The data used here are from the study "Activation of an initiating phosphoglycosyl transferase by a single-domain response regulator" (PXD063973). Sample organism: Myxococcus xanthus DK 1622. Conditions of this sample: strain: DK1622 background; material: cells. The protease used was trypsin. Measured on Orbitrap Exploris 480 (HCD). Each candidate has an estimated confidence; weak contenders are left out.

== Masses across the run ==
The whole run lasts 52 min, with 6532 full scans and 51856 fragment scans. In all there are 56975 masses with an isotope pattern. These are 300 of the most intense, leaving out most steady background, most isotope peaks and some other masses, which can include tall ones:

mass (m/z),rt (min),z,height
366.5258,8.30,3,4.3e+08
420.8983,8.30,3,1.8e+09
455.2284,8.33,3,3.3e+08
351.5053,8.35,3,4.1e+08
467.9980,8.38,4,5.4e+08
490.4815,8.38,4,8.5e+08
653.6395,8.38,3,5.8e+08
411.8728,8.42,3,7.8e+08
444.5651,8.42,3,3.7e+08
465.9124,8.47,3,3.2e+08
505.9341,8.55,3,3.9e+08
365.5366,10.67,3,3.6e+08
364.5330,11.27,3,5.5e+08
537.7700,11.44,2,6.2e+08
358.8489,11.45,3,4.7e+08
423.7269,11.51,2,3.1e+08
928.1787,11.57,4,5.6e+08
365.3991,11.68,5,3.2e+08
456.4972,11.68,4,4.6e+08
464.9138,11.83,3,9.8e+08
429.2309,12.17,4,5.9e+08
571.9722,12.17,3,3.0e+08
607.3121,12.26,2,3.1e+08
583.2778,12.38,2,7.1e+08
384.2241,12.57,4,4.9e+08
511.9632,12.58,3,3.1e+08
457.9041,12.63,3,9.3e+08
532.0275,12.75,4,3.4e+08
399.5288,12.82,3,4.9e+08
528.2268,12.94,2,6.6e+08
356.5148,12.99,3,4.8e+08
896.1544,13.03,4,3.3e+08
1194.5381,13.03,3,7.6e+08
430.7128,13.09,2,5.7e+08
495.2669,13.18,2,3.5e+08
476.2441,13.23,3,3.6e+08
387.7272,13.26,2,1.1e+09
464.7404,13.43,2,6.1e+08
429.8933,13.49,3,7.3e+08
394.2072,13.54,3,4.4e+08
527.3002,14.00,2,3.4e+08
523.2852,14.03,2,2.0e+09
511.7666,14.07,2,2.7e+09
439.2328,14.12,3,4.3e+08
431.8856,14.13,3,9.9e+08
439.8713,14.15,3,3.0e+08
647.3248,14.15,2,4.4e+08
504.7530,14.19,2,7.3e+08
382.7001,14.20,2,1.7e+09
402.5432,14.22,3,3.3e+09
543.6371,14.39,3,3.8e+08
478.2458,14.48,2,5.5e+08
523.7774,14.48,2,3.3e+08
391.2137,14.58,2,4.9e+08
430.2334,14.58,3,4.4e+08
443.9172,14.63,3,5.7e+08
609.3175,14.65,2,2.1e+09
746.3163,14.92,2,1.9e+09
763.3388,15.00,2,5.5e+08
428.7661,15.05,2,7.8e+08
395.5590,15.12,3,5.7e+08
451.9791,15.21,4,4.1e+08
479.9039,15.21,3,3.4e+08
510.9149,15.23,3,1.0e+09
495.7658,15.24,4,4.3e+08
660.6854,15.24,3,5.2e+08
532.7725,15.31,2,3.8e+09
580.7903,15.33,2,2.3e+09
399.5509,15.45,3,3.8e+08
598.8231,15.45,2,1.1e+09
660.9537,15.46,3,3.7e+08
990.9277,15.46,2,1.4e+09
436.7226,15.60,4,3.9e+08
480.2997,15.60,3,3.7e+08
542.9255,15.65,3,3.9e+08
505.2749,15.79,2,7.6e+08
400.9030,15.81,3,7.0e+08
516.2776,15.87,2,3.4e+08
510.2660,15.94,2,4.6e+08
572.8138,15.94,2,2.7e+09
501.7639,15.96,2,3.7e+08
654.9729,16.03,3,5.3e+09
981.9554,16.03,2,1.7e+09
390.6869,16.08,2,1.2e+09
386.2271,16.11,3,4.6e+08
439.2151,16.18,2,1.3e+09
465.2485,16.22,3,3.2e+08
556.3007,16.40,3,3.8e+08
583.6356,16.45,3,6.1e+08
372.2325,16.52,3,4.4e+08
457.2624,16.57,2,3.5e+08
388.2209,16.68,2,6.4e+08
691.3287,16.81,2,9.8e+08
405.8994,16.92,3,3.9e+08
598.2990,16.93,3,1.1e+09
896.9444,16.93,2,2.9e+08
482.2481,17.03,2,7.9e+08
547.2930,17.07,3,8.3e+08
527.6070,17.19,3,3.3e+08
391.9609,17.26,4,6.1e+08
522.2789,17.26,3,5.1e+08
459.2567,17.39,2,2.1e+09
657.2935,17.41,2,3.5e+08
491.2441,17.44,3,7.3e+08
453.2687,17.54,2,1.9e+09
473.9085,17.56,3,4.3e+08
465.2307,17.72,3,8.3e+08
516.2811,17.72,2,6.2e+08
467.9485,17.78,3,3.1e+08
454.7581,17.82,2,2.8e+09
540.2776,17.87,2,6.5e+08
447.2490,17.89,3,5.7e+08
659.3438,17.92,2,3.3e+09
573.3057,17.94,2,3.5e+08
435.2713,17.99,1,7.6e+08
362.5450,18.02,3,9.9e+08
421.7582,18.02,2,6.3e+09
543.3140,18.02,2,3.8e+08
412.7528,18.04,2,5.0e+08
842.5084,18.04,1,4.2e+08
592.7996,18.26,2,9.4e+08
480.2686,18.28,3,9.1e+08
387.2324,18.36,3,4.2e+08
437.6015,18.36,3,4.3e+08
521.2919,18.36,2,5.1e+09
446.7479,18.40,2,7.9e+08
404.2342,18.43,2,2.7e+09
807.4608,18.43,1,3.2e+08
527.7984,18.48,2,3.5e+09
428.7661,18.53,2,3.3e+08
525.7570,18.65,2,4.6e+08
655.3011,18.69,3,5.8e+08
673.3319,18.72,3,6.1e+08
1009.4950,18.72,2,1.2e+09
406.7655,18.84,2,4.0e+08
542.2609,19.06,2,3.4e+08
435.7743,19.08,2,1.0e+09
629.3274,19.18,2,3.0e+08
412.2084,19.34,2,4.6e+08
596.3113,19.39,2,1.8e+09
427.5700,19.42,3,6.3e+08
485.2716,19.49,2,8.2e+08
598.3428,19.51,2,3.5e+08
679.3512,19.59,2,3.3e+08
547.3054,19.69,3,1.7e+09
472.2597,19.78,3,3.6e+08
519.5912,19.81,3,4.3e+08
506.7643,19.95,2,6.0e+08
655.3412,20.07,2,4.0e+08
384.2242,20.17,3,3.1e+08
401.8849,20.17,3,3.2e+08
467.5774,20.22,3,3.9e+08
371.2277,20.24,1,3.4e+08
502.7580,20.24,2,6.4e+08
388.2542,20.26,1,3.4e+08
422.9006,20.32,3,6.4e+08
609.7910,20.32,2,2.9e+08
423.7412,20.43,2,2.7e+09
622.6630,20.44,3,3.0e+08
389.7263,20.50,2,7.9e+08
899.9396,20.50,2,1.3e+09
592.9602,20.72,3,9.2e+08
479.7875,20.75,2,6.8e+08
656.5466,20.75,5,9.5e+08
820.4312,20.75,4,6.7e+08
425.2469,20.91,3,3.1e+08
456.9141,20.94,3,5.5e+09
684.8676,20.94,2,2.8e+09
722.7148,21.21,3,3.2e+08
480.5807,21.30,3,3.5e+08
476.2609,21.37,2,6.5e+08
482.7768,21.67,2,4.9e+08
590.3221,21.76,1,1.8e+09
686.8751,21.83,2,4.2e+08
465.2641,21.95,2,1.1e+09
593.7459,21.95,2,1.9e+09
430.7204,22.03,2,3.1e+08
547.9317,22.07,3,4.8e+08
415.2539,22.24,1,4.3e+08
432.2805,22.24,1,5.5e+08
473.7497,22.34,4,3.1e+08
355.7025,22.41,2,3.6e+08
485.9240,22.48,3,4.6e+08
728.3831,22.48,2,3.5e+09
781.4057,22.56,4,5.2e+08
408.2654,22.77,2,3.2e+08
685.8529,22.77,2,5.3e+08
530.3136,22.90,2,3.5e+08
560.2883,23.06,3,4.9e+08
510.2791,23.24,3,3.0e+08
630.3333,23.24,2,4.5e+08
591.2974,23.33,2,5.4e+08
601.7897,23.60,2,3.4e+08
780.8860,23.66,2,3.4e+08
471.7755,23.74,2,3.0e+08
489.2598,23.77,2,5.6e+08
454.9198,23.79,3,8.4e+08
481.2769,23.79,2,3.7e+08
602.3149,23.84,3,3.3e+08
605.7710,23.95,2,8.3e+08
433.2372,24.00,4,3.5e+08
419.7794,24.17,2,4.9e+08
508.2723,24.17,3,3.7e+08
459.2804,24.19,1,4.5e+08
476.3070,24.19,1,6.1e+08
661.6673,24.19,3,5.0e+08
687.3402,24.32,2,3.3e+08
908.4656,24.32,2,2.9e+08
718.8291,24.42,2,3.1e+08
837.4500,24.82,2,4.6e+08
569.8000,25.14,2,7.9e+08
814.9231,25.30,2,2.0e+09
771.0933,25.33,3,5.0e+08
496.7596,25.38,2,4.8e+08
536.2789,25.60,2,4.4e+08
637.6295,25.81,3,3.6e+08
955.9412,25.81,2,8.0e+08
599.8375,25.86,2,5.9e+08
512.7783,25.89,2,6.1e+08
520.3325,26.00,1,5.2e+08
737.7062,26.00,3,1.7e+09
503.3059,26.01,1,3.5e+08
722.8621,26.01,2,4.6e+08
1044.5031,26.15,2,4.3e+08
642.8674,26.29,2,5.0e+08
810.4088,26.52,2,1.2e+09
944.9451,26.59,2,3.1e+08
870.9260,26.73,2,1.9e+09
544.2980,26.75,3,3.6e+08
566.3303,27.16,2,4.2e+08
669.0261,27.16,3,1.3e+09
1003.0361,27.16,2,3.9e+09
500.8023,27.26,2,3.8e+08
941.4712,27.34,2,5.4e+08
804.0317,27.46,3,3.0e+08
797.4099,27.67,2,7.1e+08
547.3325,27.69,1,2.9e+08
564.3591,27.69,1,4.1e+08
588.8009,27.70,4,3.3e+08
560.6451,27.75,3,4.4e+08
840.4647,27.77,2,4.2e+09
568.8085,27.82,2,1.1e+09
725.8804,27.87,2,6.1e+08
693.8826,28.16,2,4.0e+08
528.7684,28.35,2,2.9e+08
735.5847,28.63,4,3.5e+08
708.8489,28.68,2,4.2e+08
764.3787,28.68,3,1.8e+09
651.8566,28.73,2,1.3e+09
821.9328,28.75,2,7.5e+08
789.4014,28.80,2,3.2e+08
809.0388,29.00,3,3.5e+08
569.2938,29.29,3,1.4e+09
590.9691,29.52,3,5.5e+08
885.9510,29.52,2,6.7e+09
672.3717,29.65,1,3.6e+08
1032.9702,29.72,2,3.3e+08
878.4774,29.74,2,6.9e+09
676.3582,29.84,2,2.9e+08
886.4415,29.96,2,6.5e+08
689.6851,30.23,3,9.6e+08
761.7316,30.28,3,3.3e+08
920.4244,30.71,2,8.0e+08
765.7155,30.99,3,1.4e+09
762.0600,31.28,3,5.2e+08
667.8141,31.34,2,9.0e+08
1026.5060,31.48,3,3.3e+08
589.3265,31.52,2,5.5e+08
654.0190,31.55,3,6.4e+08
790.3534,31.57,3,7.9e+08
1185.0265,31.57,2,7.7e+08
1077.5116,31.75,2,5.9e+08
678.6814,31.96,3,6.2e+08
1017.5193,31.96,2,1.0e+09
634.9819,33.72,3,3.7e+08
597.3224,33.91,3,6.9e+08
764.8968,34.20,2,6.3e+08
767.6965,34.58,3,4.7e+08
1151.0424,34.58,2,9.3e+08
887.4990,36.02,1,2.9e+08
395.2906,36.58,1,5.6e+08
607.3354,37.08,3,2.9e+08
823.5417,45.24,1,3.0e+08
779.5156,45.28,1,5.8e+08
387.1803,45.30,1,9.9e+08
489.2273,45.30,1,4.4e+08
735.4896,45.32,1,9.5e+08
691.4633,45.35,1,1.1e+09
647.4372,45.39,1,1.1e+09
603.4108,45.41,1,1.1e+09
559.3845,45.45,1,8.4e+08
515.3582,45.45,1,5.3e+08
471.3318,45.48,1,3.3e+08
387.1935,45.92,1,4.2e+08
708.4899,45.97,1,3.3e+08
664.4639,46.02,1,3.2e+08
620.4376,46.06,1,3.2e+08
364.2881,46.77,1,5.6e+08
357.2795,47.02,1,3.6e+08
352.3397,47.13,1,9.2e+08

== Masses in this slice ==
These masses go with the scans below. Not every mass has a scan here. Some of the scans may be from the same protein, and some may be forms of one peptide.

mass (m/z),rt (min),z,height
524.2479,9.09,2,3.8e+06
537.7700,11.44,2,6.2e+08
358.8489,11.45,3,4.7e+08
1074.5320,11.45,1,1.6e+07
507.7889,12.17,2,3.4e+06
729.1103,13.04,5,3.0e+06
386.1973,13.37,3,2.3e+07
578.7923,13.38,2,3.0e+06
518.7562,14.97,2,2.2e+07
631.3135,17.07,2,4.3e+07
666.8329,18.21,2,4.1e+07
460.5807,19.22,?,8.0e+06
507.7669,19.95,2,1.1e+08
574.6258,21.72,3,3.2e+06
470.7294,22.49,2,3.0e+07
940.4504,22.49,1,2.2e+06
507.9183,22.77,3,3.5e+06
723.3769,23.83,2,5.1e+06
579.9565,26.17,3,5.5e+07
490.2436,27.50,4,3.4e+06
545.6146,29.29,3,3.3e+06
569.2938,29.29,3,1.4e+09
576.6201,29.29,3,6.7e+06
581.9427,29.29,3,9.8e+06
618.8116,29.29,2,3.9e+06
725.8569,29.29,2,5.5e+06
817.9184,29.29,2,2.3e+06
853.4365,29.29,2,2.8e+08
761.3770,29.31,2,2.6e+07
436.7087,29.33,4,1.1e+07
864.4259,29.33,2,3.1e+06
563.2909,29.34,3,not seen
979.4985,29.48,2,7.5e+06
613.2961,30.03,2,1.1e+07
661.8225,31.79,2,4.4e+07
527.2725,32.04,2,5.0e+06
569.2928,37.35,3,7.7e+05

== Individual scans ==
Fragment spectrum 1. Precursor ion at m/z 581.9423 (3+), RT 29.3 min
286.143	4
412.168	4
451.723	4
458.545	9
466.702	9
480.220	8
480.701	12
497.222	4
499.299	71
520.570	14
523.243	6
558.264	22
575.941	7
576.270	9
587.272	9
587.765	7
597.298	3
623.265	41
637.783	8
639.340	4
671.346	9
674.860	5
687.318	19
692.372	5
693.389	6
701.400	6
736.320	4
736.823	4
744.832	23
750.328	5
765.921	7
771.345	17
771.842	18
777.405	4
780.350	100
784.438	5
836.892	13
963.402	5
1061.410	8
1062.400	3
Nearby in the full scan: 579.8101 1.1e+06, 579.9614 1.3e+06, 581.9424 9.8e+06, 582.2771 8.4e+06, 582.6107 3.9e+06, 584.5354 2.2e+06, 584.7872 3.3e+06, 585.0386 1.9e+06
Possible peptides:
1. ALADVWEHLGDPVQR plus a calcium ion in place of two protons (+37.947 Da), site not determined 90%
Source protein: Tetratricopeptide repeat protein (MXAN_3218, Q1D7F6)
What each peak is:
480.701	b8++
499.299	y4
520.570	y13+++
558.264	y14+++
575.941	precursor-H2O+++
576.270	precursor-NH3+++
597.298	y5-NH3
623.265	b11++
637.783	y10++
671.346	y6
687.318	y11++
736.320	y12-NH3++
736.823	y12-NH3++ 13C
744.832	y12++
771.345	y13-H2O++
771.842	y13-NH3++
780.350	y13++
784.438	y7
836.892	y14++

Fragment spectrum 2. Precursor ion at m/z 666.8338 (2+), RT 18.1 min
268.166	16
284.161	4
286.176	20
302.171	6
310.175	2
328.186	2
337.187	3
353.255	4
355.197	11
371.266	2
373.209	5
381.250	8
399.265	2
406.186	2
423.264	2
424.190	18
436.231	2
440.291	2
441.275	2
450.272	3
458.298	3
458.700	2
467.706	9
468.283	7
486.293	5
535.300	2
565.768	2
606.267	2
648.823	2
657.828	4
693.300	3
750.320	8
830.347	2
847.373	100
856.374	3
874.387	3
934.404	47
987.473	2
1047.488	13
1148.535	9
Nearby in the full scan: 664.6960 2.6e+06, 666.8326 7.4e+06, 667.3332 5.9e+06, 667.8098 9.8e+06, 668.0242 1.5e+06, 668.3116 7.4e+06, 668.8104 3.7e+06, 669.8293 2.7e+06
Possible peptides:
1. ALTLSPGSAEC(+57.02)AR 99%
Source protein: Tetratricopeptide repeat protein (MXAN_3218, Q1D7F6)
What each peak is:
268.166	b3-H2O
284.161	internal TLS-H2O
286.176	b3
302.171	internal TLS
355.197	internal LSPG
381.250	b4-H2O
406.186	y3
424.190	y8++
458.298	a5
458.700	y9-H2O++
467.706	y9++
468.283	b5-H2O
486.293	b5
565.768	y11-H2O++
606.267	y5
657.828	precursor-H2O++
693.300	y6
750.320	y7
830.347	y8-NH3
847.373	y8
934.404	y9
1047.488	y10
1148.535	y11

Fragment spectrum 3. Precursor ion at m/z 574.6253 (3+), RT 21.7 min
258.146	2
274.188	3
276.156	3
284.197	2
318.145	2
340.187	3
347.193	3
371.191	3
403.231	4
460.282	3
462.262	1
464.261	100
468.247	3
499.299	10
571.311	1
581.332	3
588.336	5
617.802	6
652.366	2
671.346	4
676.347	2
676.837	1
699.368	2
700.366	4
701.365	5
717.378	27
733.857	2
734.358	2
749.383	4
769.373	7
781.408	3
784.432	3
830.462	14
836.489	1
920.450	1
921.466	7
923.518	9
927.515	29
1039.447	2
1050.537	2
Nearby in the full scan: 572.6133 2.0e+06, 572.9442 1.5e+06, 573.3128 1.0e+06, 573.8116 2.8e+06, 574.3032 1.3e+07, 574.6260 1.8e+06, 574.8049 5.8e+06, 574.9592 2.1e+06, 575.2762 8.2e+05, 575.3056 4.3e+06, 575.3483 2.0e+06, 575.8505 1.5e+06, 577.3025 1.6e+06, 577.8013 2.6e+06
Possible peptides:
1. ALADVW(+15.99)EHLGDPVQR 35%
2. another sequence or form 65%
Source protein: Tetratricopeptide repeat protein (MXAN_3218, Q1D7F6), if the peptide is right
What each peak is:
371.191	b4
499.299	y4
617.802	y10-H2O++
671.346	y6
676.347	y11++
733.857	y12++
734.358	y12++ 13C
769.373	y13++
784.432	y7
1050.537	y9

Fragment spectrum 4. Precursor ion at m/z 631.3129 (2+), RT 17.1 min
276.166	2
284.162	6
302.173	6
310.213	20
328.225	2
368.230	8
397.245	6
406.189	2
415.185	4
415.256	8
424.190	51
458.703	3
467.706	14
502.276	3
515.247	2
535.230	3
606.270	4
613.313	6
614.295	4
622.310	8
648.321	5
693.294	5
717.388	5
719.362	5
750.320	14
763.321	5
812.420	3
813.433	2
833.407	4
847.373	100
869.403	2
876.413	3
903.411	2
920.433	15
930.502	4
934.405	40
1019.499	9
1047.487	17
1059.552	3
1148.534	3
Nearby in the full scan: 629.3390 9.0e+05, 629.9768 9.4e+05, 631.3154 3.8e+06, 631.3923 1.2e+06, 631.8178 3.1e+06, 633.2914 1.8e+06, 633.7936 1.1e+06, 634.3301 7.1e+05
Relative to scan 2, the neutral mass is about 71.04 Da lighter. Recurring here: that scan's y6, y7, y8, y8++, y9, y9++, y10 and y11. Moved by the same mass: that scan's b5 to 415.256 (b4 here).
Possible peptides:
1. LTLSPGSAEC(+57.02)AR 99%
Source protein: Tetratricopeptide repeat protein (MXAN_3218, Q1D7F6)
What each peak is:
284.162	internal TLS-H2O
302.173	internal TLS
310.213	b3-H2O
328.225	b3
397.245	b4-H2O
406.189	y3
415.185	y8-H2O++
415.256	b4
424.190	y8++
458.703	y9-H2O++
467.706	y9++
515.247	y10-H2O++
535.230	y4
606.270	y5
622.310	precursor-H2O++
693.294	y6
750.320	y7
847.373	y8
934.405	y9
1047.487	y10
1148.534	y11

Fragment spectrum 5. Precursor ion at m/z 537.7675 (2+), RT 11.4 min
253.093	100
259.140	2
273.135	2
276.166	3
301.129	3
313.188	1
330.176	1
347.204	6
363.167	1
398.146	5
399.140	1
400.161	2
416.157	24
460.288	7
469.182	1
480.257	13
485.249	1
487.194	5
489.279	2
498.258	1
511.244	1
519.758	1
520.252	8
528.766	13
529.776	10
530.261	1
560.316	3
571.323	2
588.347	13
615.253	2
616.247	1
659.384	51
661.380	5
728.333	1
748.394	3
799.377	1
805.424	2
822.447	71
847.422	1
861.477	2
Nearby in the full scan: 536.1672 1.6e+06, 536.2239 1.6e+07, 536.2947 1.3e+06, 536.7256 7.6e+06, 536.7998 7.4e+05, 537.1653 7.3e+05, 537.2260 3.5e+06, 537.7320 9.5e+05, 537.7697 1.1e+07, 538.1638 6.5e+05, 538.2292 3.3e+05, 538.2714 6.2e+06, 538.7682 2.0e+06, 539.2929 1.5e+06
Possible peptides:
1. DHYAQLATR 99%
Source protein: Tetratricopeptide repeat protein (MXAN_3218, Q1D7F6)
What each peak is:
253.093	b2
259.140	y2-NH3
273.135	internal HY-CO
276.166	y2
301.129	internal HY
313.188	internal AQL
330.176	y3-NH3
347.204	y3
363.167	internal YAQ
398.146	b3-H2O
416.157	b3
460.288	y4
469.182	b4-H2O
480.257	y8++
487.194	b4
528.766	precursor-H2O++
571.323	y5-NH3
588.347	y5
615.253	b5
659.384	y6
728.333	b6
799.377	b7
805.424	y7-NH3
822.447	y7

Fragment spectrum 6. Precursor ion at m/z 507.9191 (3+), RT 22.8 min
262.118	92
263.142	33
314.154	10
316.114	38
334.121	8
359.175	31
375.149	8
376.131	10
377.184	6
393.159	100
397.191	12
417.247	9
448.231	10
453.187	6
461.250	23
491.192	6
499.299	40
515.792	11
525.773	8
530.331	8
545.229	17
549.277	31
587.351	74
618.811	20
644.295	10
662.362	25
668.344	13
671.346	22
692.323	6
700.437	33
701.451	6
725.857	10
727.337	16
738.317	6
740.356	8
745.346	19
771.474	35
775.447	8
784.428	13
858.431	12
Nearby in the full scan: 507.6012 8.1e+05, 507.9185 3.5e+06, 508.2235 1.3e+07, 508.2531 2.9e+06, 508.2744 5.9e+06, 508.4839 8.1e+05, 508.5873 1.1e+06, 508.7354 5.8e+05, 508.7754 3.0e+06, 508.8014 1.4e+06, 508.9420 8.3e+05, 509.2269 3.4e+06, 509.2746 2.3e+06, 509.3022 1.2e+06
Against scan 1, this peptide measures about 222.07 Da lighter. The peaks in common include that scan's y4, y6 and y7. Shifted by that mass, divided by the ion's charge: that scan's y14++ to 725.857 (y12++ here).
Possible peptides:
1. ADVWEHLGDPVQR 99%
Source protein: Tetratricopeptide repeat protein (MXAN_3218, Q1D7F6)
What each peak is:
461.250	y8++
499.299	y4
525.773	y9++
618.811	y10++
668.344	y11++
671.346	y6
725.857	y12++
738.317	b6
784.428	y7

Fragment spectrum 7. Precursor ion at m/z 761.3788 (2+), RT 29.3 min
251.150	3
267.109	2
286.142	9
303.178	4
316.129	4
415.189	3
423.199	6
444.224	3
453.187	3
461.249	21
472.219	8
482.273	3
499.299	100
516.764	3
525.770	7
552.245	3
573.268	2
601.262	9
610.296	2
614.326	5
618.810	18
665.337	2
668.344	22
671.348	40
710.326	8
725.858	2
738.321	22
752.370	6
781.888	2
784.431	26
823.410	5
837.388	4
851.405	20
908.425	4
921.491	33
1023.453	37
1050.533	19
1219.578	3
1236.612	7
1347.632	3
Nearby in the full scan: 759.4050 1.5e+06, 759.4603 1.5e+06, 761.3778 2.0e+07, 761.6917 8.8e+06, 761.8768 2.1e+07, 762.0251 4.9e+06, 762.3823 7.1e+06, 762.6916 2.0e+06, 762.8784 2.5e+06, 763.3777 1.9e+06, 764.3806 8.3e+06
The same neutral mass as scan 6, at another charge, but 6 min later. The peaks in common include scan 6's y4, y6, y7, y8++, y9++, y10++, y11++ and y12++.
Possible peptides:
1. ADVWEHLGDPVQR 99%
Source protein: Tetratricopeptide repeat protein (MXAN_3218, Q1D7F6)
What each peak is:
251.150	internal HL
267.109	internal EH
286.142	b3
303.178	y2
316.129	internal WE
423.199	internal HLGD
444.224	a4
453.187	internal WEH
461.249	y8++
472.219	b4
482.273	y4-NH3
499.299	y4
516.764	y9-H2O++
525.770	y9++
573.268	a5
601.262	b5
610.296	b11++
614.326	y5
618.810	y10++
668.344	y11++
671.348	y6
710.326	a6
725.858	y12++
738.321	b6
752.370	precursor-H2O++
784.431	y7
823.410	a7
851.405	b7
908.425	b8
921.491	y8
1023.453	b9
1050.533	y9
1219.578	b11
1236.612	y10
1347.632	b12

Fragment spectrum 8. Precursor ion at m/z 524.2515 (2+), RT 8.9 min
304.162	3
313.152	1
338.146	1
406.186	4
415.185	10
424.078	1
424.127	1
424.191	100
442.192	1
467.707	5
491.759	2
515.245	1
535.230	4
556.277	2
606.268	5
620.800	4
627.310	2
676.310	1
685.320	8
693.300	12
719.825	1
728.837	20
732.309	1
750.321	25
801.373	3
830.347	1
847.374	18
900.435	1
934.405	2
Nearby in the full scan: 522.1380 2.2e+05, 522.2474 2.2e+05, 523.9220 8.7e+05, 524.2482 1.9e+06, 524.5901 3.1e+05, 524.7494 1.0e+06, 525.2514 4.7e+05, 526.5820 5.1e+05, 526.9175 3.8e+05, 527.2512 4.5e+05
Relative to scan 4, the neutral mass is about 214.12 Da lighter. Shared peaks include that scan's y4, y5, y6, y7, y8, y8++, y9 and y9++.
Possible peptides:
1. LSPGSAEC(+57.02)AR 90%
Source protein: Tetratricopeptide repeat protein (MXAN_3218, Q1D7F6)
What each peak is:
313.152	internal PGSA
338.146	y6-H2O++
406.186	y3
415.185	y8-H2O++
424.191	y8++
442.192	internal PGSAE
467.707	y9++
515.245	precursor-H2O++
535.230	y4
606.268	y5
693.300	y6
732.309	y7-H2O
750.321	y7
830.347	y8-NH3
847.374	y8
934.405	y9

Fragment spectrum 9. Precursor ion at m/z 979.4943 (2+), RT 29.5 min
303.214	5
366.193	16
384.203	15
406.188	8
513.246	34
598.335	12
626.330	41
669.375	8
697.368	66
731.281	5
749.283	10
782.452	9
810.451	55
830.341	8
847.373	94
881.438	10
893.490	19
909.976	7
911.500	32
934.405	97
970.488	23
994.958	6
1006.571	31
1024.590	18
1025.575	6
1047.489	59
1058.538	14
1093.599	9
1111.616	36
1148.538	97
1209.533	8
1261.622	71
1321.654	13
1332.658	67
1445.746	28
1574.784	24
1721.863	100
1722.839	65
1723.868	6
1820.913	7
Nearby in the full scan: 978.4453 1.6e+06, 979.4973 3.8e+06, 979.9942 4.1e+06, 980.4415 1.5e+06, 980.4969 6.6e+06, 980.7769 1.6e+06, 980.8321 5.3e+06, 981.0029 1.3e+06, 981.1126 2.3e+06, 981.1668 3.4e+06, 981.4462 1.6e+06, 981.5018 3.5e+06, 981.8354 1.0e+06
Compared with scan 2, the neutral mass is about 625.32 Da heavier. The peaks in common include scan 2's y3, y8, y9, y10 and y11. Shifted by that mass: that scan's b3 to 911.500 (b8 here), b5 to 1111.616 (b10 here).
Possible peptides:
1. HVFELALTLSPGSAEC(+57.02)AR 99%
Source protein: Tetratricopeptide repeat protein (MXAN_3218, Q1D7F6)
What each peak is:
366.193	b3-H2O
384.203	b3
406.188	y3
513.246	b4
598.335	a5
626.330	b5
669.375	a6
697.368	b6
782.452	a7
810.451	b7
830.341	y8-NH3
847.373	y8
893.490	b8-H2O
911.500	b8
934.405	y9
970.488	precursor-H2O++
1006.571	b9-H2O
1024.590	b9
1047.489	y10
1093.599	b10-H2O
1111.616	b10
1148.538	y11
1261.622	y12
1332.658	y13
1445.746	y14
1574.784	y15
1721.863	y16
1820.913	y17

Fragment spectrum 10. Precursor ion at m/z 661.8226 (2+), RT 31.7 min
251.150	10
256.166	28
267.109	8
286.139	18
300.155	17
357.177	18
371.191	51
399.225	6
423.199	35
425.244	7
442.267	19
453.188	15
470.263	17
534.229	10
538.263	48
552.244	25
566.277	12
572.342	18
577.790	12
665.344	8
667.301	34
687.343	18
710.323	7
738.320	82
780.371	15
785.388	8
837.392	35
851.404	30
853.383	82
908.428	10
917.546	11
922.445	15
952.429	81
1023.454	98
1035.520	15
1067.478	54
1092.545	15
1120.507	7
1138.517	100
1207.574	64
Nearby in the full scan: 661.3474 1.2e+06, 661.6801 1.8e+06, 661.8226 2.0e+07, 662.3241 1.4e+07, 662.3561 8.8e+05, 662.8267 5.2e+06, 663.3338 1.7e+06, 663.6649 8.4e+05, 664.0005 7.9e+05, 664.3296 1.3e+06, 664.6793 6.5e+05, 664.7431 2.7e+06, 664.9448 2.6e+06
Possible peptides:
1. ALADVWEHLGDP 99%
Source protein: Tetratricopeptide repeat protein (MXAN_3218, Q1D7F6)
What each peak is:
251.150	internal HL
256.166	b3
267.109	internal EH
286.139	internal ADV
300.155	internal LAD
371.191	b4
399.225	internal LADV
423.199	internal HLGD
442.267	a5
453.188	internal WEH
470.263	b5
538.263	y5
667.301	y6
785.388	b7
853.383	y7
922.445	b8
1035.520	b9
1067.478	y9
1092.545	b10
1120.507	y10-H2O
1138.517	y10
1207.574	b11

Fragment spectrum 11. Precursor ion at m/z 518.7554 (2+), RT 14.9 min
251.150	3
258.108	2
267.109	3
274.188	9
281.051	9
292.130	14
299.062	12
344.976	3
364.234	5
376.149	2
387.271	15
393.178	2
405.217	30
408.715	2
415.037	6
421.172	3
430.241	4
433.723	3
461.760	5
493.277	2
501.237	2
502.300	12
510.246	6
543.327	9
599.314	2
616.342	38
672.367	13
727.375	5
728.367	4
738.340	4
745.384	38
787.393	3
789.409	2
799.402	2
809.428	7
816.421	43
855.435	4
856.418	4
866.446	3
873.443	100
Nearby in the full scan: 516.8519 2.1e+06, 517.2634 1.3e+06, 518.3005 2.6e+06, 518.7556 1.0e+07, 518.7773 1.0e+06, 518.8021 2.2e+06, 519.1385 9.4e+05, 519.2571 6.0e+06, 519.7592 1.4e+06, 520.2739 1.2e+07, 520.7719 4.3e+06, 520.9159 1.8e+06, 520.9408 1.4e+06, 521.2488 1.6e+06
Possible peptides:
1. YGAENDLVR 99%
Source protein: HTH-type transcriptional regulator (MXAN_3679, Q1D657)
What each peak is:
258.108	internal GAE
274.188	y2
292.130	b3
387.271	y3
393.178	a4
408.715	y7++
421.172	b4
502.300	y4
510.246	precursor-NH3++
599.314	y5-NH3
616.342	y5
727.375	y6-H2O
745.384	y6
799.402	y7-NH3
816.421	y7
855.435	y8-H2O
856.418	y8-NH3
873.443	y8

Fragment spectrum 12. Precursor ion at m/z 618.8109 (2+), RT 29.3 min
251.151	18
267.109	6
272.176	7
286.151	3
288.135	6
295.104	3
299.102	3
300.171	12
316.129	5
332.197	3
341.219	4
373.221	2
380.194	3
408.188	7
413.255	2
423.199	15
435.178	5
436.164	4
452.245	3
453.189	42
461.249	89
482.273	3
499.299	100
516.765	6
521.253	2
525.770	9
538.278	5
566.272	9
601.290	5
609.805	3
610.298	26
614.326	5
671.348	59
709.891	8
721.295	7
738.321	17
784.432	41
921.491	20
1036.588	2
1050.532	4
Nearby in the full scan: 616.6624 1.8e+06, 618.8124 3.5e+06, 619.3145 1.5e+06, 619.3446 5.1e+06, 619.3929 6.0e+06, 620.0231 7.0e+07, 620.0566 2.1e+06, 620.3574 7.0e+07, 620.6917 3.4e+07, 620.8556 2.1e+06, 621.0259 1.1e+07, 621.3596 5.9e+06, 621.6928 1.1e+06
Compared with scan 6, this peptide measures about 285.13 Da lighter. Recurring here: scan 6's y4, y6, y7, y8++ and y9++. Moved by the same mass: that scan's b6 to 453.189 (b3 here).
Possible peptides:
1. WEHLGDPVQR 99%
Source protein: Tetratricopeptide repeat protein (MXAN_3218, Q1D7F6)
What each peak is:
251.151	internal HL
267.109	internal EH
286.151	y2-NH3
288.135	a2
316.129	b2
380.194	internal EHL
423.199	internal HLGD
435.178	b3-H2O
452.245	y8-H2O++
453.189	b3
461.249	y8++
482.273	y4-NH3
499.299	y4
516.765	y9-H2O++
525.770	y9++
538.278	a4
566.272	b4
609.805	precursor-H2O++
610.298	precursor-NH3++
614.326	y5
671.348	y6
738.321	b6
784.432	y7
921.491	y8
1050.532	y9

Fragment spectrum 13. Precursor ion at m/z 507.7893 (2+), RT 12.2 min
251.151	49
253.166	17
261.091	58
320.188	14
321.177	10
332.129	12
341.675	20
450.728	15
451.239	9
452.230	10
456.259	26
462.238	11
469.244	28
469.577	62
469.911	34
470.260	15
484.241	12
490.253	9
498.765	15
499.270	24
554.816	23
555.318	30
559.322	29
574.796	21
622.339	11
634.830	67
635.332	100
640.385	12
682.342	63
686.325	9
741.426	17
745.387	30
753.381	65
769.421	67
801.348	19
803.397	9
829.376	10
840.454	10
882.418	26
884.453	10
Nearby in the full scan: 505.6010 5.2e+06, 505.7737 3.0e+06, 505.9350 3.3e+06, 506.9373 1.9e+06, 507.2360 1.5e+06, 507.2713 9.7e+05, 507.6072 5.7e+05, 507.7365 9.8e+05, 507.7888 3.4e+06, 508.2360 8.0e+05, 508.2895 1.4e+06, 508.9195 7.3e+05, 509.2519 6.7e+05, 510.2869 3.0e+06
Possible peptides:
1. IRADLAEAR 95%
Source protein: HTH-type transcriptional regulator (MXAN_3679, Q1D657)
What each peak is:
253.166	b2-NH3
451.239	y8++
456.259	b4
499.270	precursor-NH3++
559.322	y5
640.385	b6
741.426	a7
745.387	y7
769.421	b7
840.454	b8
884.453	y8-NH3
Further peaks fit a co-eluting peptide: MEAPTYSSK (2+), giving b2 261.091, y3 321.177, b3 332.129, y4 484.241, y6 682.342, y7 753.381, y8 882.418

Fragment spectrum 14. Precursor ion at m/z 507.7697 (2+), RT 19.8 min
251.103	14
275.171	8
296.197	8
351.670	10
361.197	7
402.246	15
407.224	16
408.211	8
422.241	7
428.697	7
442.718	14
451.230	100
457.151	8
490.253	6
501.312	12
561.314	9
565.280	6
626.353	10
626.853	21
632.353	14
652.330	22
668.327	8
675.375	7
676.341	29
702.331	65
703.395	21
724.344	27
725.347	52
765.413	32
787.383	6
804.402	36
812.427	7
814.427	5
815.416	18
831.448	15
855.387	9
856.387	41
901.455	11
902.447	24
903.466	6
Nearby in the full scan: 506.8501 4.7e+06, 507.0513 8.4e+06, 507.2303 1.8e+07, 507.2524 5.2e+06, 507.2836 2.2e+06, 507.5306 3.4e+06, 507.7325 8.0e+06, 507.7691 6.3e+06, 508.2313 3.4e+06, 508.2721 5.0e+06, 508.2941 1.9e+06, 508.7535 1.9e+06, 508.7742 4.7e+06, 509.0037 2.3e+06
Possible peptides:
1. LPQDTVWR 99%
Source protein: HTH-type transcriptional regulator (MXAN_3679, Q1D657)
What each peak is:
361.197	y2
442.718	y7-NH3++
451.230	y7++
561.314	y4
676.341	y5
804.402	y6
901.455	y7
Further peaks fit a co-eluting peptide: SAMGNMFGAK (2+), giving y3 275.171, y4 422.241, y7 724.344, y8 855.387

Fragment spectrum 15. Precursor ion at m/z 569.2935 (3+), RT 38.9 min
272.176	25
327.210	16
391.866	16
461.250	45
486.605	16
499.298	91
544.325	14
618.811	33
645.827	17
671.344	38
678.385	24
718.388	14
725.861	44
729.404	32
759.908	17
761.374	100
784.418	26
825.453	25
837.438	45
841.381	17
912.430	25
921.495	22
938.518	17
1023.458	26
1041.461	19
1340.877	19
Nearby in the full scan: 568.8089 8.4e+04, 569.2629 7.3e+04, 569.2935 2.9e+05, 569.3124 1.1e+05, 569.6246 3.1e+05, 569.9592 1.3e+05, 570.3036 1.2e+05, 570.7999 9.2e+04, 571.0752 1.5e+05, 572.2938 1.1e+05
Against scan 1, the neutral mass is about 37.95 Da lighter. Recurring here: that scan's y4 and y6. Moved by the same mass, divided by the ion's charge: that scan's y10++ to 618.811, y12++ to 725.861, y13++ to 761.374.
Possible peptides:
1. ALADVWEHLGDPVQR 99%
Source protein: Tetratricopeptide repeat protein (MXAN_3218, Q1D7F6)
What each peak is:
461.250	y8++
499.298	y4
618.811	y10++
671.344	y6
725.861	y12++
761.374	y13++
784.418	y7
921.495	y8

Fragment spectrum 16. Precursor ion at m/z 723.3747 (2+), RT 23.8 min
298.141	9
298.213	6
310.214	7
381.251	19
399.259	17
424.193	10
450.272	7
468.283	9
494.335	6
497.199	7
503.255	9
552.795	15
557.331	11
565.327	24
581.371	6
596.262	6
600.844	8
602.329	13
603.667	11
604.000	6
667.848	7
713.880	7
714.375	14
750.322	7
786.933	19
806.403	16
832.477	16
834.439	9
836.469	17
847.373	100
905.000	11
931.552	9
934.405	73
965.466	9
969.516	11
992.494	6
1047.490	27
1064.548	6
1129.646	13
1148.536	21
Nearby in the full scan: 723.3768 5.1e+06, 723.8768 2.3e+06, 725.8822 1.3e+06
Against scan 2, this peptide measures about 113.08 Da heavier. The peaks in common include scan 2's y7, y8, y8++, y9, y10 and y11. Moved by the same mass: that scan's b3 to 399.259 (b4 here).
Possible peptides:
1. LALTLSPGSAEC(+57.02)AR 90%
Source protein: Tetratricopeptide repeat protein (MXAN_3218, Q1D7F6)
What each peak is:
298.213	b3
381.251	b4-H2O
399.259	b4
424.193	y8++
494.335	b5-H2O
581.371	b6-H2O
714.375	precursor-H2O++
750.322	y7
847.373	y8
934.405	y9
1047.490	y10
1148.536	y11

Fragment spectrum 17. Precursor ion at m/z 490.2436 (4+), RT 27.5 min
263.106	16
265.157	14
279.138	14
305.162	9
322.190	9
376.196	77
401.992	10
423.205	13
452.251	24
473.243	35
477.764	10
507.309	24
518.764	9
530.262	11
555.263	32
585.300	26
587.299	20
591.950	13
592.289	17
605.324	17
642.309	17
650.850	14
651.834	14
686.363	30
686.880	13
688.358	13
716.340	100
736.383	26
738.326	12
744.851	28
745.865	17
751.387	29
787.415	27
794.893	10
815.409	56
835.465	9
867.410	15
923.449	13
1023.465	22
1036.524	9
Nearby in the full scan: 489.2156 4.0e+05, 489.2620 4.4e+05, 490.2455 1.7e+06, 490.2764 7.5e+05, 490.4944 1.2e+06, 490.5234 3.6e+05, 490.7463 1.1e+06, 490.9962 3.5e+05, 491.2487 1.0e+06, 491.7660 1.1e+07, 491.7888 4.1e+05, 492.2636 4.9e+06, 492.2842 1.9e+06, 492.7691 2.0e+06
Compared with scan 15, this peptide measures about 252.09 Da heavier. Shifted by that mass, divided by the ion's charge: scan 15's y4 to 751.387 (y6 here), y6 to 923.449 (y8 here), y7 to 1036.524 (y9 here), y8++ to 587.299 (y10++ here), y10++ to 744.851 (y12++ here).
Possible peptides:
1. ALADVWEHLGDPVQRDH 90%
Source protein: Tetratricopeptide repeat protein (MXAN_3218, Q1D7F6)
What each peak is:
376.196	y6++
452.251	b5-H2O
518.764	y9++
555.263	y4
587.299	y10++
591.950	y15+++
592.289	y15+++ 13C
744.851	y12++
751.387	y6
923.449	y8
1036.524	y9

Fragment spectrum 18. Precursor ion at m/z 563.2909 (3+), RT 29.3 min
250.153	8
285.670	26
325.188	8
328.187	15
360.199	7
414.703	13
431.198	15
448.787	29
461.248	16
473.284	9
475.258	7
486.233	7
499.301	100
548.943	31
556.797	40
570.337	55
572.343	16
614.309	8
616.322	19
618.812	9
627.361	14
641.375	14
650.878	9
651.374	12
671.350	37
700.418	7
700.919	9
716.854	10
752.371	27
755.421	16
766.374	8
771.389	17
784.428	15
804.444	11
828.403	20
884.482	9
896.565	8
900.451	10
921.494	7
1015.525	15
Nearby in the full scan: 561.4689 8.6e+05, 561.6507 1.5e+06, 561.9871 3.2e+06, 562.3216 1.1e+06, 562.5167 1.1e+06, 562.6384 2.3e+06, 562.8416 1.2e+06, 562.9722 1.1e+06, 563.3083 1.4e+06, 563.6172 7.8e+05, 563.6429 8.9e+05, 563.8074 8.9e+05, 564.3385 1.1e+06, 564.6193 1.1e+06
Against scan 15, the neutral mass is about 18.01 Da lighter. Shared peaks include that scan's y4, y6, y7, y8, y8++ and y10++. Shifted by that mass, divided by the ion's charge: scan 15's y12++ to 716.854, y13++ to 752.371.
Possible peptides:
1. ALAD(-18.01)VWEHLGDPVQR 85%
2. another sequence or form 15%
Source protein: Tetratricopeptide repeat protein (MXAN_3218, Q1D7F6)
What each peak is:
250.153	y4++
325.188	internal PVQ
461.248	y8++
499.301	y4
618.812	y10++
671.350	y6
716.854	y12++
752.371	y13++
784.428	y7
921.494	y8

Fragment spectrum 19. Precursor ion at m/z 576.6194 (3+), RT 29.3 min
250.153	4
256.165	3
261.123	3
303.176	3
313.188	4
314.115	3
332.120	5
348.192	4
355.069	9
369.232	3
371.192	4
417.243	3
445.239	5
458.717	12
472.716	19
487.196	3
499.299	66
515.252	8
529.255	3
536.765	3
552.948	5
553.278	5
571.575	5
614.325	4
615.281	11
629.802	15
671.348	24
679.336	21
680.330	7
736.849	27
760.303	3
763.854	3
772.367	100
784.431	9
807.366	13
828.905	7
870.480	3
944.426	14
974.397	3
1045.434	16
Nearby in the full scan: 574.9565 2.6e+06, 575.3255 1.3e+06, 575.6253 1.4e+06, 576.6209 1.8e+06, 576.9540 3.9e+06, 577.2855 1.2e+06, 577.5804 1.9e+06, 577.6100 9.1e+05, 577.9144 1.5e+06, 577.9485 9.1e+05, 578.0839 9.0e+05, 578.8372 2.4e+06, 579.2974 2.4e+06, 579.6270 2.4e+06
Against scan 15, this peptide measures about 21.98 Da heavier. Recurring here: that scan's y4, y6 and y7. Shifted by that mass, divided by the ion's charge: scan 15's y10++ to 629.802, y12++ to 736.849, y13++ to 772.367.
Possible peptides:
1. ALADVWEHLGDPVQR and a sodium ion in place of a proton (+21.982 Da), position not fixed by the fragments 90%
Source protein: Tetratricopeptide repeat protein (MXAN_3218, Q1D7F6)
What each peak is:
250.153	y4++
256.165	b3
303.176	y2
371.192	b4
472.716	b8++
499.299	y4
515.252	y13+++
529.255	b9++
536.765	y9++
614.325	y5
615.281	b11++
629.802	y10++
671.348	y6
679.336	y11++
736.849	y12++
763.854	y13-NH3++
772.367	y13++
784.431	y7
807.366	b7
828.905	y14++
944.426	b8

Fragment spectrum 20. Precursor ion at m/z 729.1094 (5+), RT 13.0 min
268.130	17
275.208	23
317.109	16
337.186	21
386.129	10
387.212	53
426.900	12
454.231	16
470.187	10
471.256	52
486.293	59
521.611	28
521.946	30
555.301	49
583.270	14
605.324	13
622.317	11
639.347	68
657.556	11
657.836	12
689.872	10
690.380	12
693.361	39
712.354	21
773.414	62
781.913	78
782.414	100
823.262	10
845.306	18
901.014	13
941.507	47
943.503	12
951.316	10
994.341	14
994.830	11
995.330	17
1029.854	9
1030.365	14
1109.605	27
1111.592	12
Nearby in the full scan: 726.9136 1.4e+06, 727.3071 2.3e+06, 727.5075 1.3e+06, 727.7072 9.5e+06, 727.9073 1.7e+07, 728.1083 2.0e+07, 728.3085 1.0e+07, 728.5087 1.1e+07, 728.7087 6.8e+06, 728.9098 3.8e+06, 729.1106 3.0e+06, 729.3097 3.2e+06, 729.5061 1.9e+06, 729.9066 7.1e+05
Possible peptides: unassigned

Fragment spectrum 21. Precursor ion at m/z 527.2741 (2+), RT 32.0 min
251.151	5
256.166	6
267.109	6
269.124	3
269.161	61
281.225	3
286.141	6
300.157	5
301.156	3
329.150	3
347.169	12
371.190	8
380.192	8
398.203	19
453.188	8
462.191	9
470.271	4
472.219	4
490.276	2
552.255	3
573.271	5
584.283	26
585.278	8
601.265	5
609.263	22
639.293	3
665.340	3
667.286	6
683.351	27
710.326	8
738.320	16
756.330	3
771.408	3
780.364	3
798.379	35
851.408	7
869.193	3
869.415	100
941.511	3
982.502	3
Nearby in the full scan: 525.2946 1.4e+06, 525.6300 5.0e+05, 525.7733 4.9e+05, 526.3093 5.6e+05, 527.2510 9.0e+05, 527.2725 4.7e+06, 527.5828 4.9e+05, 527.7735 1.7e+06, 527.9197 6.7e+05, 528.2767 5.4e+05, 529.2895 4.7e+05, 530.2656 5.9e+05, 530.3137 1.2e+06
Compared with scan 10, this peptide measures about 269.10 Da lighter. Recurring here: that scan's b3 and b4. Shifted by that mass: scan 10's y5 to 269.161 (y2 here), y6 to 398.203 (y3 here), y7 to 584.283 (y4 here), y9 to 798.379 (y6 here), y10 to 869.415 (y7 here).
Possible peptides:
1. ALADVWEHL 99%
Source protein: Tetratricopeptide repeat protein (MXAN_3218, Q1D7F6)
What each peak is:
251.151	y2-H2O
256.166	b3
267.109	internal EH
269.161	y2
286.141	internal ADV
300.157	internal LAD
371.190	b4
380.192	y3-H2O
398.203	y3
453.188	internal WEH
472.219	internal ADVW
552.255	internal VWEH
584.283	y4
665.340	y5-H2O
683.351	y5
780.364	y6-H2O
798.379	y6
851.408	y7-H2O
869.415	y7
982.502	y8

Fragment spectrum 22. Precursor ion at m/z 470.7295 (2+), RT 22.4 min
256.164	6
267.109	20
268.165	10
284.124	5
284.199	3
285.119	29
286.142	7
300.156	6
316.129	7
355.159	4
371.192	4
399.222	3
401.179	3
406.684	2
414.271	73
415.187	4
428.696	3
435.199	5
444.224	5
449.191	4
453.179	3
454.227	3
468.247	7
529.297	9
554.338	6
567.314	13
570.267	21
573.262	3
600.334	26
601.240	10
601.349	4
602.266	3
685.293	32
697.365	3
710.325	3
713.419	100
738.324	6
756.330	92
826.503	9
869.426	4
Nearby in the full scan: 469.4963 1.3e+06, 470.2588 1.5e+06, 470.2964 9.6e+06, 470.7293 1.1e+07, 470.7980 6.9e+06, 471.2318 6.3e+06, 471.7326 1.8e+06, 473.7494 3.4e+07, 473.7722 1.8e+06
Relative to scan 21, the neutral mass is about 113.09 Da lighter. Recurring here: that scan's b3 and b4. Shifted by that mass: that scan's y3 to 285.119 (y2 here), y5 to 570.267 (y4 here), y6 to 685.293 (y5 here), y7 to 756.330 (y6 here).
Possible peptides:
1. ALADVWEH 99%
Source protein: Tetratricopeptide repeat protein (MXAN_3218, Q1D7F6)
What each peak is:
256.164	b3
267.109	y2-H2O
285.119	y2
286.142	internal ADV
300.156	internal LAD
371.192	b4
399.222	internal LADV
401.179	internal DVW
570.267	y4
685.293	y5
738.324	y6-H2O
756.330	y6

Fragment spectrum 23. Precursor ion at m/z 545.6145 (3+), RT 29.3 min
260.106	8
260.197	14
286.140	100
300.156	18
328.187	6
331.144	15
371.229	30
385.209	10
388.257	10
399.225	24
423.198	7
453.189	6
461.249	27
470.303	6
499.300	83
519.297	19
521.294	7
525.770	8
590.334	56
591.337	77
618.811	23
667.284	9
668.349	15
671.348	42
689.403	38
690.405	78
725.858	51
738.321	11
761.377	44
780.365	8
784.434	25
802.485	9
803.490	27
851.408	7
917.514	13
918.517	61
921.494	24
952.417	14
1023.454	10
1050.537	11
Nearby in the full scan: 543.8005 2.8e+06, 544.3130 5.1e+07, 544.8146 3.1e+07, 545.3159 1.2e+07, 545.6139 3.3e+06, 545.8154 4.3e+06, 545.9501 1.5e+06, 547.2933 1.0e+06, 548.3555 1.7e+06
Compared with scan 15, the neutral mass is about 71.04 Da lighter. The peaks in common include scan 15's y4, y6, y7, y8, y8++, y10++, y12++ and y13++.
Possible peptides:
1. LADVWEHLGDPVQR 99%
Source protein: Tetratricopeptide repeat protein (MXAN_3218, Q1D7F6)
What each peak is:
286.140	internal ADV
300.156	b3
371.229	a4
399.225	b4
423.198	internal HLGD
453.189	internal WEH
461.249	y8++
499.300	y4
525.770	y9++
618.811	y10++
668.349	y11++
671.348	y6
725.858	y12++
761.377	y13++
784.434	y7
851.408	b7
921.494	y8
1050.537	y9

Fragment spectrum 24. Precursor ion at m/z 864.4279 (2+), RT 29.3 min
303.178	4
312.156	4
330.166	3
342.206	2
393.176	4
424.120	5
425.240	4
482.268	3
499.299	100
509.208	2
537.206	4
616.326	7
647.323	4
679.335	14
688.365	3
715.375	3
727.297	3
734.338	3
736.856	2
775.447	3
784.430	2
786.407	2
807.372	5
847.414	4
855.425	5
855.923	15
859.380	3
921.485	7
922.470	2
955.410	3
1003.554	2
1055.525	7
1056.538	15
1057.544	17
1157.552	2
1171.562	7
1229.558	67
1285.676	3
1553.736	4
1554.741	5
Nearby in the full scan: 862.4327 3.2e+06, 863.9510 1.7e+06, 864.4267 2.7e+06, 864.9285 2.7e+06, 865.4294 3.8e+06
Same neutral mass as scan 19, at another charge and at about the same time. A modification may sit on another residue here, which would move the fragments between the two sites. The peaks in common include that scan's b7, y2, y4, y7 and y12++.
Possible peptides:
1. ALADVWEHLGDPVQR with a sodium ion in place of a proton (+21.982 Da); the site is not settled 90%
Source protein: Tetratricopeptide repeat protein (MXAN_3218, Q1D7F6)
What each peak is:
303.178	y2
312.156	internal DPV
393.176	b4
482.268	y4-NH3
499.299	y4
736.856	y12++
784.430	y7
807.372	b7
855.425	precursor-H2O++
855.923	precursor-NH3++
921.485	y8
1229.558	b11
1553.736	b14
1554.741	b14 13C

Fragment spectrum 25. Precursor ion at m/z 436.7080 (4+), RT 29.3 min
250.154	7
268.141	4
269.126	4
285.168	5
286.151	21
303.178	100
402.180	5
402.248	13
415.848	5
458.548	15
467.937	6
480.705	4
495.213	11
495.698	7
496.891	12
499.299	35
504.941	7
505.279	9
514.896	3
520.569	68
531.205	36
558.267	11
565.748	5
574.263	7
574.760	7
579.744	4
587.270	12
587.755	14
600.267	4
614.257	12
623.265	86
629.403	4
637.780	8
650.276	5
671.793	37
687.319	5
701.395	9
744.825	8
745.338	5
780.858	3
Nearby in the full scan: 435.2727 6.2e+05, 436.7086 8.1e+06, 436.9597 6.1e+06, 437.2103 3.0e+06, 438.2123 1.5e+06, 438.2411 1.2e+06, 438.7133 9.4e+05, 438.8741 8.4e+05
Possible peptides: no confident match

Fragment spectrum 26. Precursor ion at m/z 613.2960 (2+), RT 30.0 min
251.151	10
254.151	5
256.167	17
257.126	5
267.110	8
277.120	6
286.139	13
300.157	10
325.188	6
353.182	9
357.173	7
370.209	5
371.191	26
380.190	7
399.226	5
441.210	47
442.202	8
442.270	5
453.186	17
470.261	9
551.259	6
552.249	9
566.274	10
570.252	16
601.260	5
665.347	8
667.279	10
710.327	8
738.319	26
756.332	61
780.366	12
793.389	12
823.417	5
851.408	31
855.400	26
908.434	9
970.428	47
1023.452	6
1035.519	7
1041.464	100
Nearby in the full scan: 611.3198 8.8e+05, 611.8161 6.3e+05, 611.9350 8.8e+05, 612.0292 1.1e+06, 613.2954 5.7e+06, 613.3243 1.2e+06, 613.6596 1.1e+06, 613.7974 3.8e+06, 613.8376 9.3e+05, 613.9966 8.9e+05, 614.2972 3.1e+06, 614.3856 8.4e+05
Compared with scan 10, the neutral mass is about 97.05 Da lighter. Shared peaks include scan 10's b3, b4, b5 and b9. Shifted by that mass: scan 10's y5 to 441.210 (y4 here), y6 to 570.252 (y5 here), y7 to 756.332 (y6 here), y9 to 970.428 (y8 here), y10 to 1041.464 (y9 here).
Possible peptides:
1. ALADVWEHLGD 99%
Source protein: Tetratricopeptide repeat protein (MXAN_3218, Q1D7F6)
What each peak is:
251.151	internal HL
256.167	b3
267.110	internal EH
286.139	y3-H2O
300.157	internal LAD
353.182	b4-H2O
371.191	b4
380.190	internal EHL
399.226	internal LADV
441.210	y4
453.186	internal WEH
470.261	b5
566.274	internal WEHL
570.252	y5
738.319	y6-H2O
756.332	y6
855.400	y7
970.428	y8
1023.452	y9-H2O
1035.519	b9
1041.464	y9

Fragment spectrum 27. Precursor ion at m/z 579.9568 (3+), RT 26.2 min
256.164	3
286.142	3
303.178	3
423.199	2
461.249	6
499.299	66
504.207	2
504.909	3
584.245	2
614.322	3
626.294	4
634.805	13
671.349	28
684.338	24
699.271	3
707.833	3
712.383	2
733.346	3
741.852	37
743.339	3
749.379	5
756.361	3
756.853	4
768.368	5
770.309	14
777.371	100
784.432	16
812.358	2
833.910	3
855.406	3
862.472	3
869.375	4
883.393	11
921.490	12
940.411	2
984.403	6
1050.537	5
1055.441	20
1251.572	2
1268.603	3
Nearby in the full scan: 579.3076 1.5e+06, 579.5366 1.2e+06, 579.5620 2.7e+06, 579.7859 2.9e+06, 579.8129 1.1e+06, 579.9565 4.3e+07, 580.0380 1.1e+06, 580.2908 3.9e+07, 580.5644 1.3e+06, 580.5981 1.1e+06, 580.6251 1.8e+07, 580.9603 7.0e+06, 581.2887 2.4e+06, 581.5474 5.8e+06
Compared with scan 15, the neutral mass is about 31.99 Da heavier. The peaks in common include that scan's y4, y6, y7, y8 and y8++. Moved by the same mass, divided by the ion's charge: that scan's y10++ to 634.805, y12++ to 741.852, y13++ to 777.371.
Possible peptides:
1. ALADVW(+31.99)EHLGDPVQR 90%
Source protein: Tetratricopeptide repeat protein (MXAN_3218, Q1D7F6)
What each peak is:
256.164	b3
286.142	internal ADV
303.178	y2
423.199	internal HLGD
461.249	y8++
499.299	y4
504.207	internal ADVW(+31.99)
584.245	internal VW(+31.99)EH
614.322	y5
626.294	y10-NH3++
634.805	y10++
671.349	y6
684.338	y11++
733.346	y12-NH3++
741.852	y12++
768.368	y13-H2O++
777.371	y13++
784.432	y7
833.910	y14++
921.490	y8
1050.537	y9
1251.572	y10-NH3
1268.603	y10

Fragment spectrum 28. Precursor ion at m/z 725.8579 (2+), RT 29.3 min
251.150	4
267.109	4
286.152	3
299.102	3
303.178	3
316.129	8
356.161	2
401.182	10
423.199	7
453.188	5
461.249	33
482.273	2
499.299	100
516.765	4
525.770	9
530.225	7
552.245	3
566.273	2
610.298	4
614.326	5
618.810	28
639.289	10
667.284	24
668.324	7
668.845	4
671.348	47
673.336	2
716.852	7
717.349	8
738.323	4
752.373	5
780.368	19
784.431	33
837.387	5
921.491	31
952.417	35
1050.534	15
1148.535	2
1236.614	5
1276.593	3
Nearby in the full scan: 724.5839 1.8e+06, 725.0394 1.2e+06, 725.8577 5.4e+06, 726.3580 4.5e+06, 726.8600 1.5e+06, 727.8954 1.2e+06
Compared with scan 6, this peptide measures about 71.03 Da lighter. The peaks in common include that scan's y4, y6, y7, y8++, y9++ and y10++. Moved by the same mass: that scan's b6 to 667.284 (b5 here).
Possible peptides:
1. DVWEHLGDPVQR 99%
Source protein: Tetratricopeptide repeat protein (MXAN_3218, Q1D7F6)
What each peak is:
251.150	internal HL
267.109	internal EH
286.152	y2-NH3
303.178	y2
316.129	internal WE
401.182	b3
423.199	internal HLGD
453.188	internal WEH
461.249	y8++
482.273	y4-NH3
499.299	y4
516.765	y9-H2O++
525.770	y9++
530.225	b4
566.273	internal WEHL
610.298	y10-NH3++
614.326	y5
618.810	y10++
639.289	a5
667.284	b5
671.348	y6
716.852	precursor-H2O++
717.349	precursor-NH3++
752.373	a6
780.368	b6
784.431	y7
837.387	b7
921.491	y8
952.417	b8
1050.534	y9
1148.535	b10
1236.614	y10
1276.593	b11

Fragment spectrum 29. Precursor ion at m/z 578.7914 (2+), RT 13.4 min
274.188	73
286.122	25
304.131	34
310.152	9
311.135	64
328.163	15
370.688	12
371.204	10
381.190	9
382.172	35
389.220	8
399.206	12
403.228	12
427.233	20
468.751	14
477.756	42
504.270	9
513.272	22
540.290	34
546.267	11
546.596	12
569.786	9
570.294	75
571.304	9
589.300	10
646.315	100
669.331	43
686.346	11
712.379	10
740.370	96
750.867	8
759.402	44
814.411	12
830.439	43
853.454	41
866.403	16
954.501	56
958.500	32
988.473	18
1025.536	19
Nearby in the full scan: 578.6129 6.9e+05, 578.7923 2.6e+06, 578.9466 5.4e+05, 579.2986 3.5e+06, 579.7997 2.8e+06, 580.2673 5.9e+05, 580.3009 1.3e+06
Possible peptides:
1. MATLAEHVER 99%
Source protein: HTH-type transcriptional regulator (MXAN_3679, Q1D657)
What each peak is:
286.122	b3-H2O
304.131	b3
370.688	y6++
399.206	b4-H2O
403.228	y3
427.233	y7++
468.751	y8-H2O++
477.756	y8++
504.270	y9-H2O++
513.272	y9++
540.290	y4
569.786	precursor-H2O++
669.331	y5
740.370	y6
853.454	y7
954.501	y8
1025.536	y9

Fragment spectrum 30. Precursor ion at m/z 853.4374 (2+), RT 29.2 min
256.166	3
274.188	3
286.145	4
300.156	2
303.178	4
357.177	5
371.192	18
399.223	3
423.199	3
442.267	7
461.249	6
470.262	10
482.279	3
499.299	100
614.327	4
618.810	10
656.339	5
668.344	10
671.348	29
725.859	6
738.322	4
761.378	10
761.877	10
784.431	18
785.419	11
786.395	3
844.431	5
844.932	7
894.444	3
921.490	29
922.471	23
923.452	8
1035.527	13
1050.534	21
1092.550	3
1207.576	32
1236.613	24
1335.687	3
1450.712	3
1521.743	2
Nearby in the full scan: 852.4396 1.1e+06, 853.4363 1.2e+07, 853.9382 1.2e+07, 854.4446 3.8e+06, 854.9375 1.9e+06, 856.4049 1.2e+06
The same neutral mass as scan 15, at another charge, but 10 min earlier. Recurring here: scan 15's y4, y6, y7, y8, y8++, y10++, y12++ and y13++.
Possible peptides:
1. ALADVWEHLGDPVQR 99%
Source protein: Tetratricopeptide repeat protein (MXAN_3218, Q1D7F6)
What each peak is:
256.166	b3
300.156	internal LAD
303.178	y2
371.192	b4
399.223	internal LADV
423.199	internal HLGD
442.267	a5
461.249	y8++
470.262	b5
499.299	y4
614.327	y5
618.810	y10++
656.339	b6
668.344	y11++
671.348	y6
725.859	y12++
761.378	y13++
761.877	y13++ 13C
784.431	y7
844.431	precursor-H2O++
844.932	precursor-H2O++ 13C
921.490	y8
1035.527	b9
1050.534	y9
1092.550	b10
1207.576	b11
1236.613	y10
1335.687	y11
1450.712	y12
1521.743	y13

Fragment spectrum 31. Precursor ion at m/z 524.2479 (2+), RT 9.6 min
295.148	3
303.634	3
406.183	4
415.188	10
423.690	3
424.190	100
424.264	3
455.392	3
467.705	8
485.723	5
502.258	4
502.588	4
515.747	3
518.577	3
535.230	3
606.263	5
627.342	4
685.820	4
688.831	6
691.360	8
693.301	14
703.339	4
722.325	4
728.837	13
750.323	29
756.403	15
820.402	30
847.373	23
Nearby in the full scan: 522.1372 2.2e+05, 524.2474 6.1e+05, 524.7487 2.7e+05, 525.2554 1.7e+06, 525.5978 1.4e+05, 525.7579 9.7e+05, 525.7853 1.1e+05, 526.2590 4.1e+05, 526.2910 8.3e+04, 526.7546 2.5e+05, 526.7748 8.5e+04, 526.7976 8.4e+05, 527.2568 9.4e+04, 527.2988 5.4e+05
Same precursor as scan 8. Shared peaks include that scan's y3, y4, y5, y6, y7, y8, y8++ and y9++.
Possible peptides:
1. LSPGSAEC(+57.02)AR 99%
Source protein: Tetratricopeptide repeat protein (MXAN_3218, Q1D7F6)
What each peak is:
303.634	y5++
406.183	y3
415.188	y8-H2O++
424.190	y8++
467.705	y9++
535.230	y4
606.263	y5
693.301	y6
750.323	y7
847.373	y8

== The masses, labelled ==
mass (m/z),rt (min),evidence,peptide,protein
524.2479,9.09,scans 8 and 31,LSPGSAEC(+57.02)AR,Tetratricopeptide repeat protein (Q1D7F6)
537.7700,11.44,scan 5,DHYAQLATR,Tetratricopeptide repeat protein (Q1D7F6)
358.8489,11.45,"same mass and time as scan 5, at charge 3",DHYAQLATR,Tetratricopeptide repeat protein (Q1D7F6)
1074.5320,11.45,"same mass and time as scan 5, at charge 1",DHYAQLATR,Tetratricopeptide repeat protein (Q1D7F6)
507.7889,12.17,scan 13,IRADLAEAR,HTH-type transcriptional regulator (Q1D657)
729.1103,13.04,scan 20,unknown,-
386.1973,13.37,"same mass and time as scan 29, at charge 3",MATLAEHVER,HTH-type transcriptional regulator (Q1D657)
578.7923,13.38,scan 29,MATLAEHVER,HTH-type transcriptional regulator (Q1D657)
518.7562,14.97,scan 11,YGAENDLVR,HTH-type transcriptional regulator (Q1D657)
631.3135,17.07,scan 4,LTLSPGSAEC(+57.02)AR,Tetratricopeptide repeat protein (Q1D7F6)
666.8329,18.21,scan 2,ALTLSPGSAEC(+57.02)AR,Tetratricopeptide repeat protein (Q1D7F6)
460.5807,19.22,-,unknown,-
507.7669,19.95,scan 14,LPQDTVWR,HTH-type transcriptional regulator (Q1D657)
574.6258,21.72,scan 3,ALADVW(+15.99)EHLGDPVQR (only a guess),"Tetratricopeptide repeat protein (Q1D7F6), if the peptide is right"
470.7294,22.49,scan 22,ALADVWEH,Tetratricopeptide repeat protein (Q1D7F6)
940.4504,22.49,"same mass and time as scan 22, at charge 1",ALADVWEH,Tetratricopeptide repeat protein (Q1D7F6)
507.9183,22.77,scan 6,ADVWEHLGDPVQR,Tetratricopeptide repeat protein (Q1D7F6)
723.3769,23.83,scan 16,LALTLSPGSAEC(+57.02)AR,Tetratricopeptide repeat protein (Q1D7F6)
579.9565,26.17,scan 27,ALADVW(+31.99)EHLGDPVQR,Tetratricopeptide repeat protein (Q1D7F6)
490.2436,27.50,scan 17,ALADVWEHLGDPVQRDH,Tetratricopeptide repeat protein (Q1D7F6)
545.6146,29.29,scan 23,LADVWEHLGDPVQR,Tetratricopeptide repeat protein (Q1D7F6)
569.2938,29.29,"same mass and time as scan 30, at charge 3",ALADVWEHLGDPVQR,Tetratricopeptide repeat protein (Q1D7F6)
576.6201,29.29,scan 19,ALADVWEHLGDPVQR + a sodium ion in place of a proton (+21.982 Da) (site open),Tetratricopeptide repeat protein (Q1D7F6)
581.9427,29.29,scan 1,ALADVWEHLGDPVQR with a calcium ion in place of two protons (+37.947 Da) (unlocalised),Tetratricopeptide repeat protein (Q1D7F6)
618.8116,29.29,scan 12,WEHLGDPVQR,Tetratricopeptide repeat protein (Q1D7F6)
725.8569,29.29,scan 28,DVWEHLGDPVQR,Tetratricopeptide repeat protein (Q1D7F6)
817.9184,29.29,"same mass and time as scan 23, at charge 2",LADVWEHLGDPVQR,Tetratricopeptide repeat protein (Q1D7F6)
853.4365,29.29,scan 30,ALADVWEHLGDPVQR,Tetratricopeptide repeat protein (Q1D7F6)
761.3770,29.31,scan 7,ADVWEHLGDPVQR,Tetratricopeptide repeat protein (Q1D7F6)
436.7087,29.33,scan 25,unknown,-
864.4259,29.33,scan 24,"ALADVWEHLGDPVQR, carrying a sodium ion in place of a proton (+21.982 Da) at an undetermined site",Tetratricopeptide repeat protein (Q1D7F6)
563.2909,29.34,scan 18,ALAD(-18.01)VWEHLGDPVQR,Tetratricopeptide repeat protein (Q1D7F6)
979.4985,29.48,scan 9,HVFELALTLSPGSAEC(+57.02)AR,Tetratricopeptide repeat protein (Q1D7F6)
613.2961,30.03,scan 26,ALADVWEHLGD,Tetratricopeptide repeat protein (Q1D7F6)
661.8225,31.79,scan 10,ALADVWEHLGDP,Tetratricopeptide repeat protein (Q1D7F6)
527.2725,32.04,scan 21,ALADVWEHL,Tetratricopeptide repeat protein (Q1D7F6)
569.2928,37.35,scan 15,ALADVWEHLGDPVQR,Tetratricopeptide repeat protein (Q1D7F6)

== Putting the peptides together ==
- Scans 1, 2, 4, 5, 6, 7, 8, 9, 10, 12, 15, 16, 17, 18, 19, 21, 22, 23, 24, 26, 27, 28, 30 and 31: 16 peptides of Tetratricopeptide repeat protein (MXAN_3218, Q1D7F6). These scans cover residues 141-182 of its 188 residues. Scan 3 may belong here too.
- Scans 11, 13, 14 and 29: 4 peptides of HTH-type transcriptional regulator (MXAN_3679, Q1D657). These scans cover residues 96-112, 129-137 and 157-166 of its 198 residues.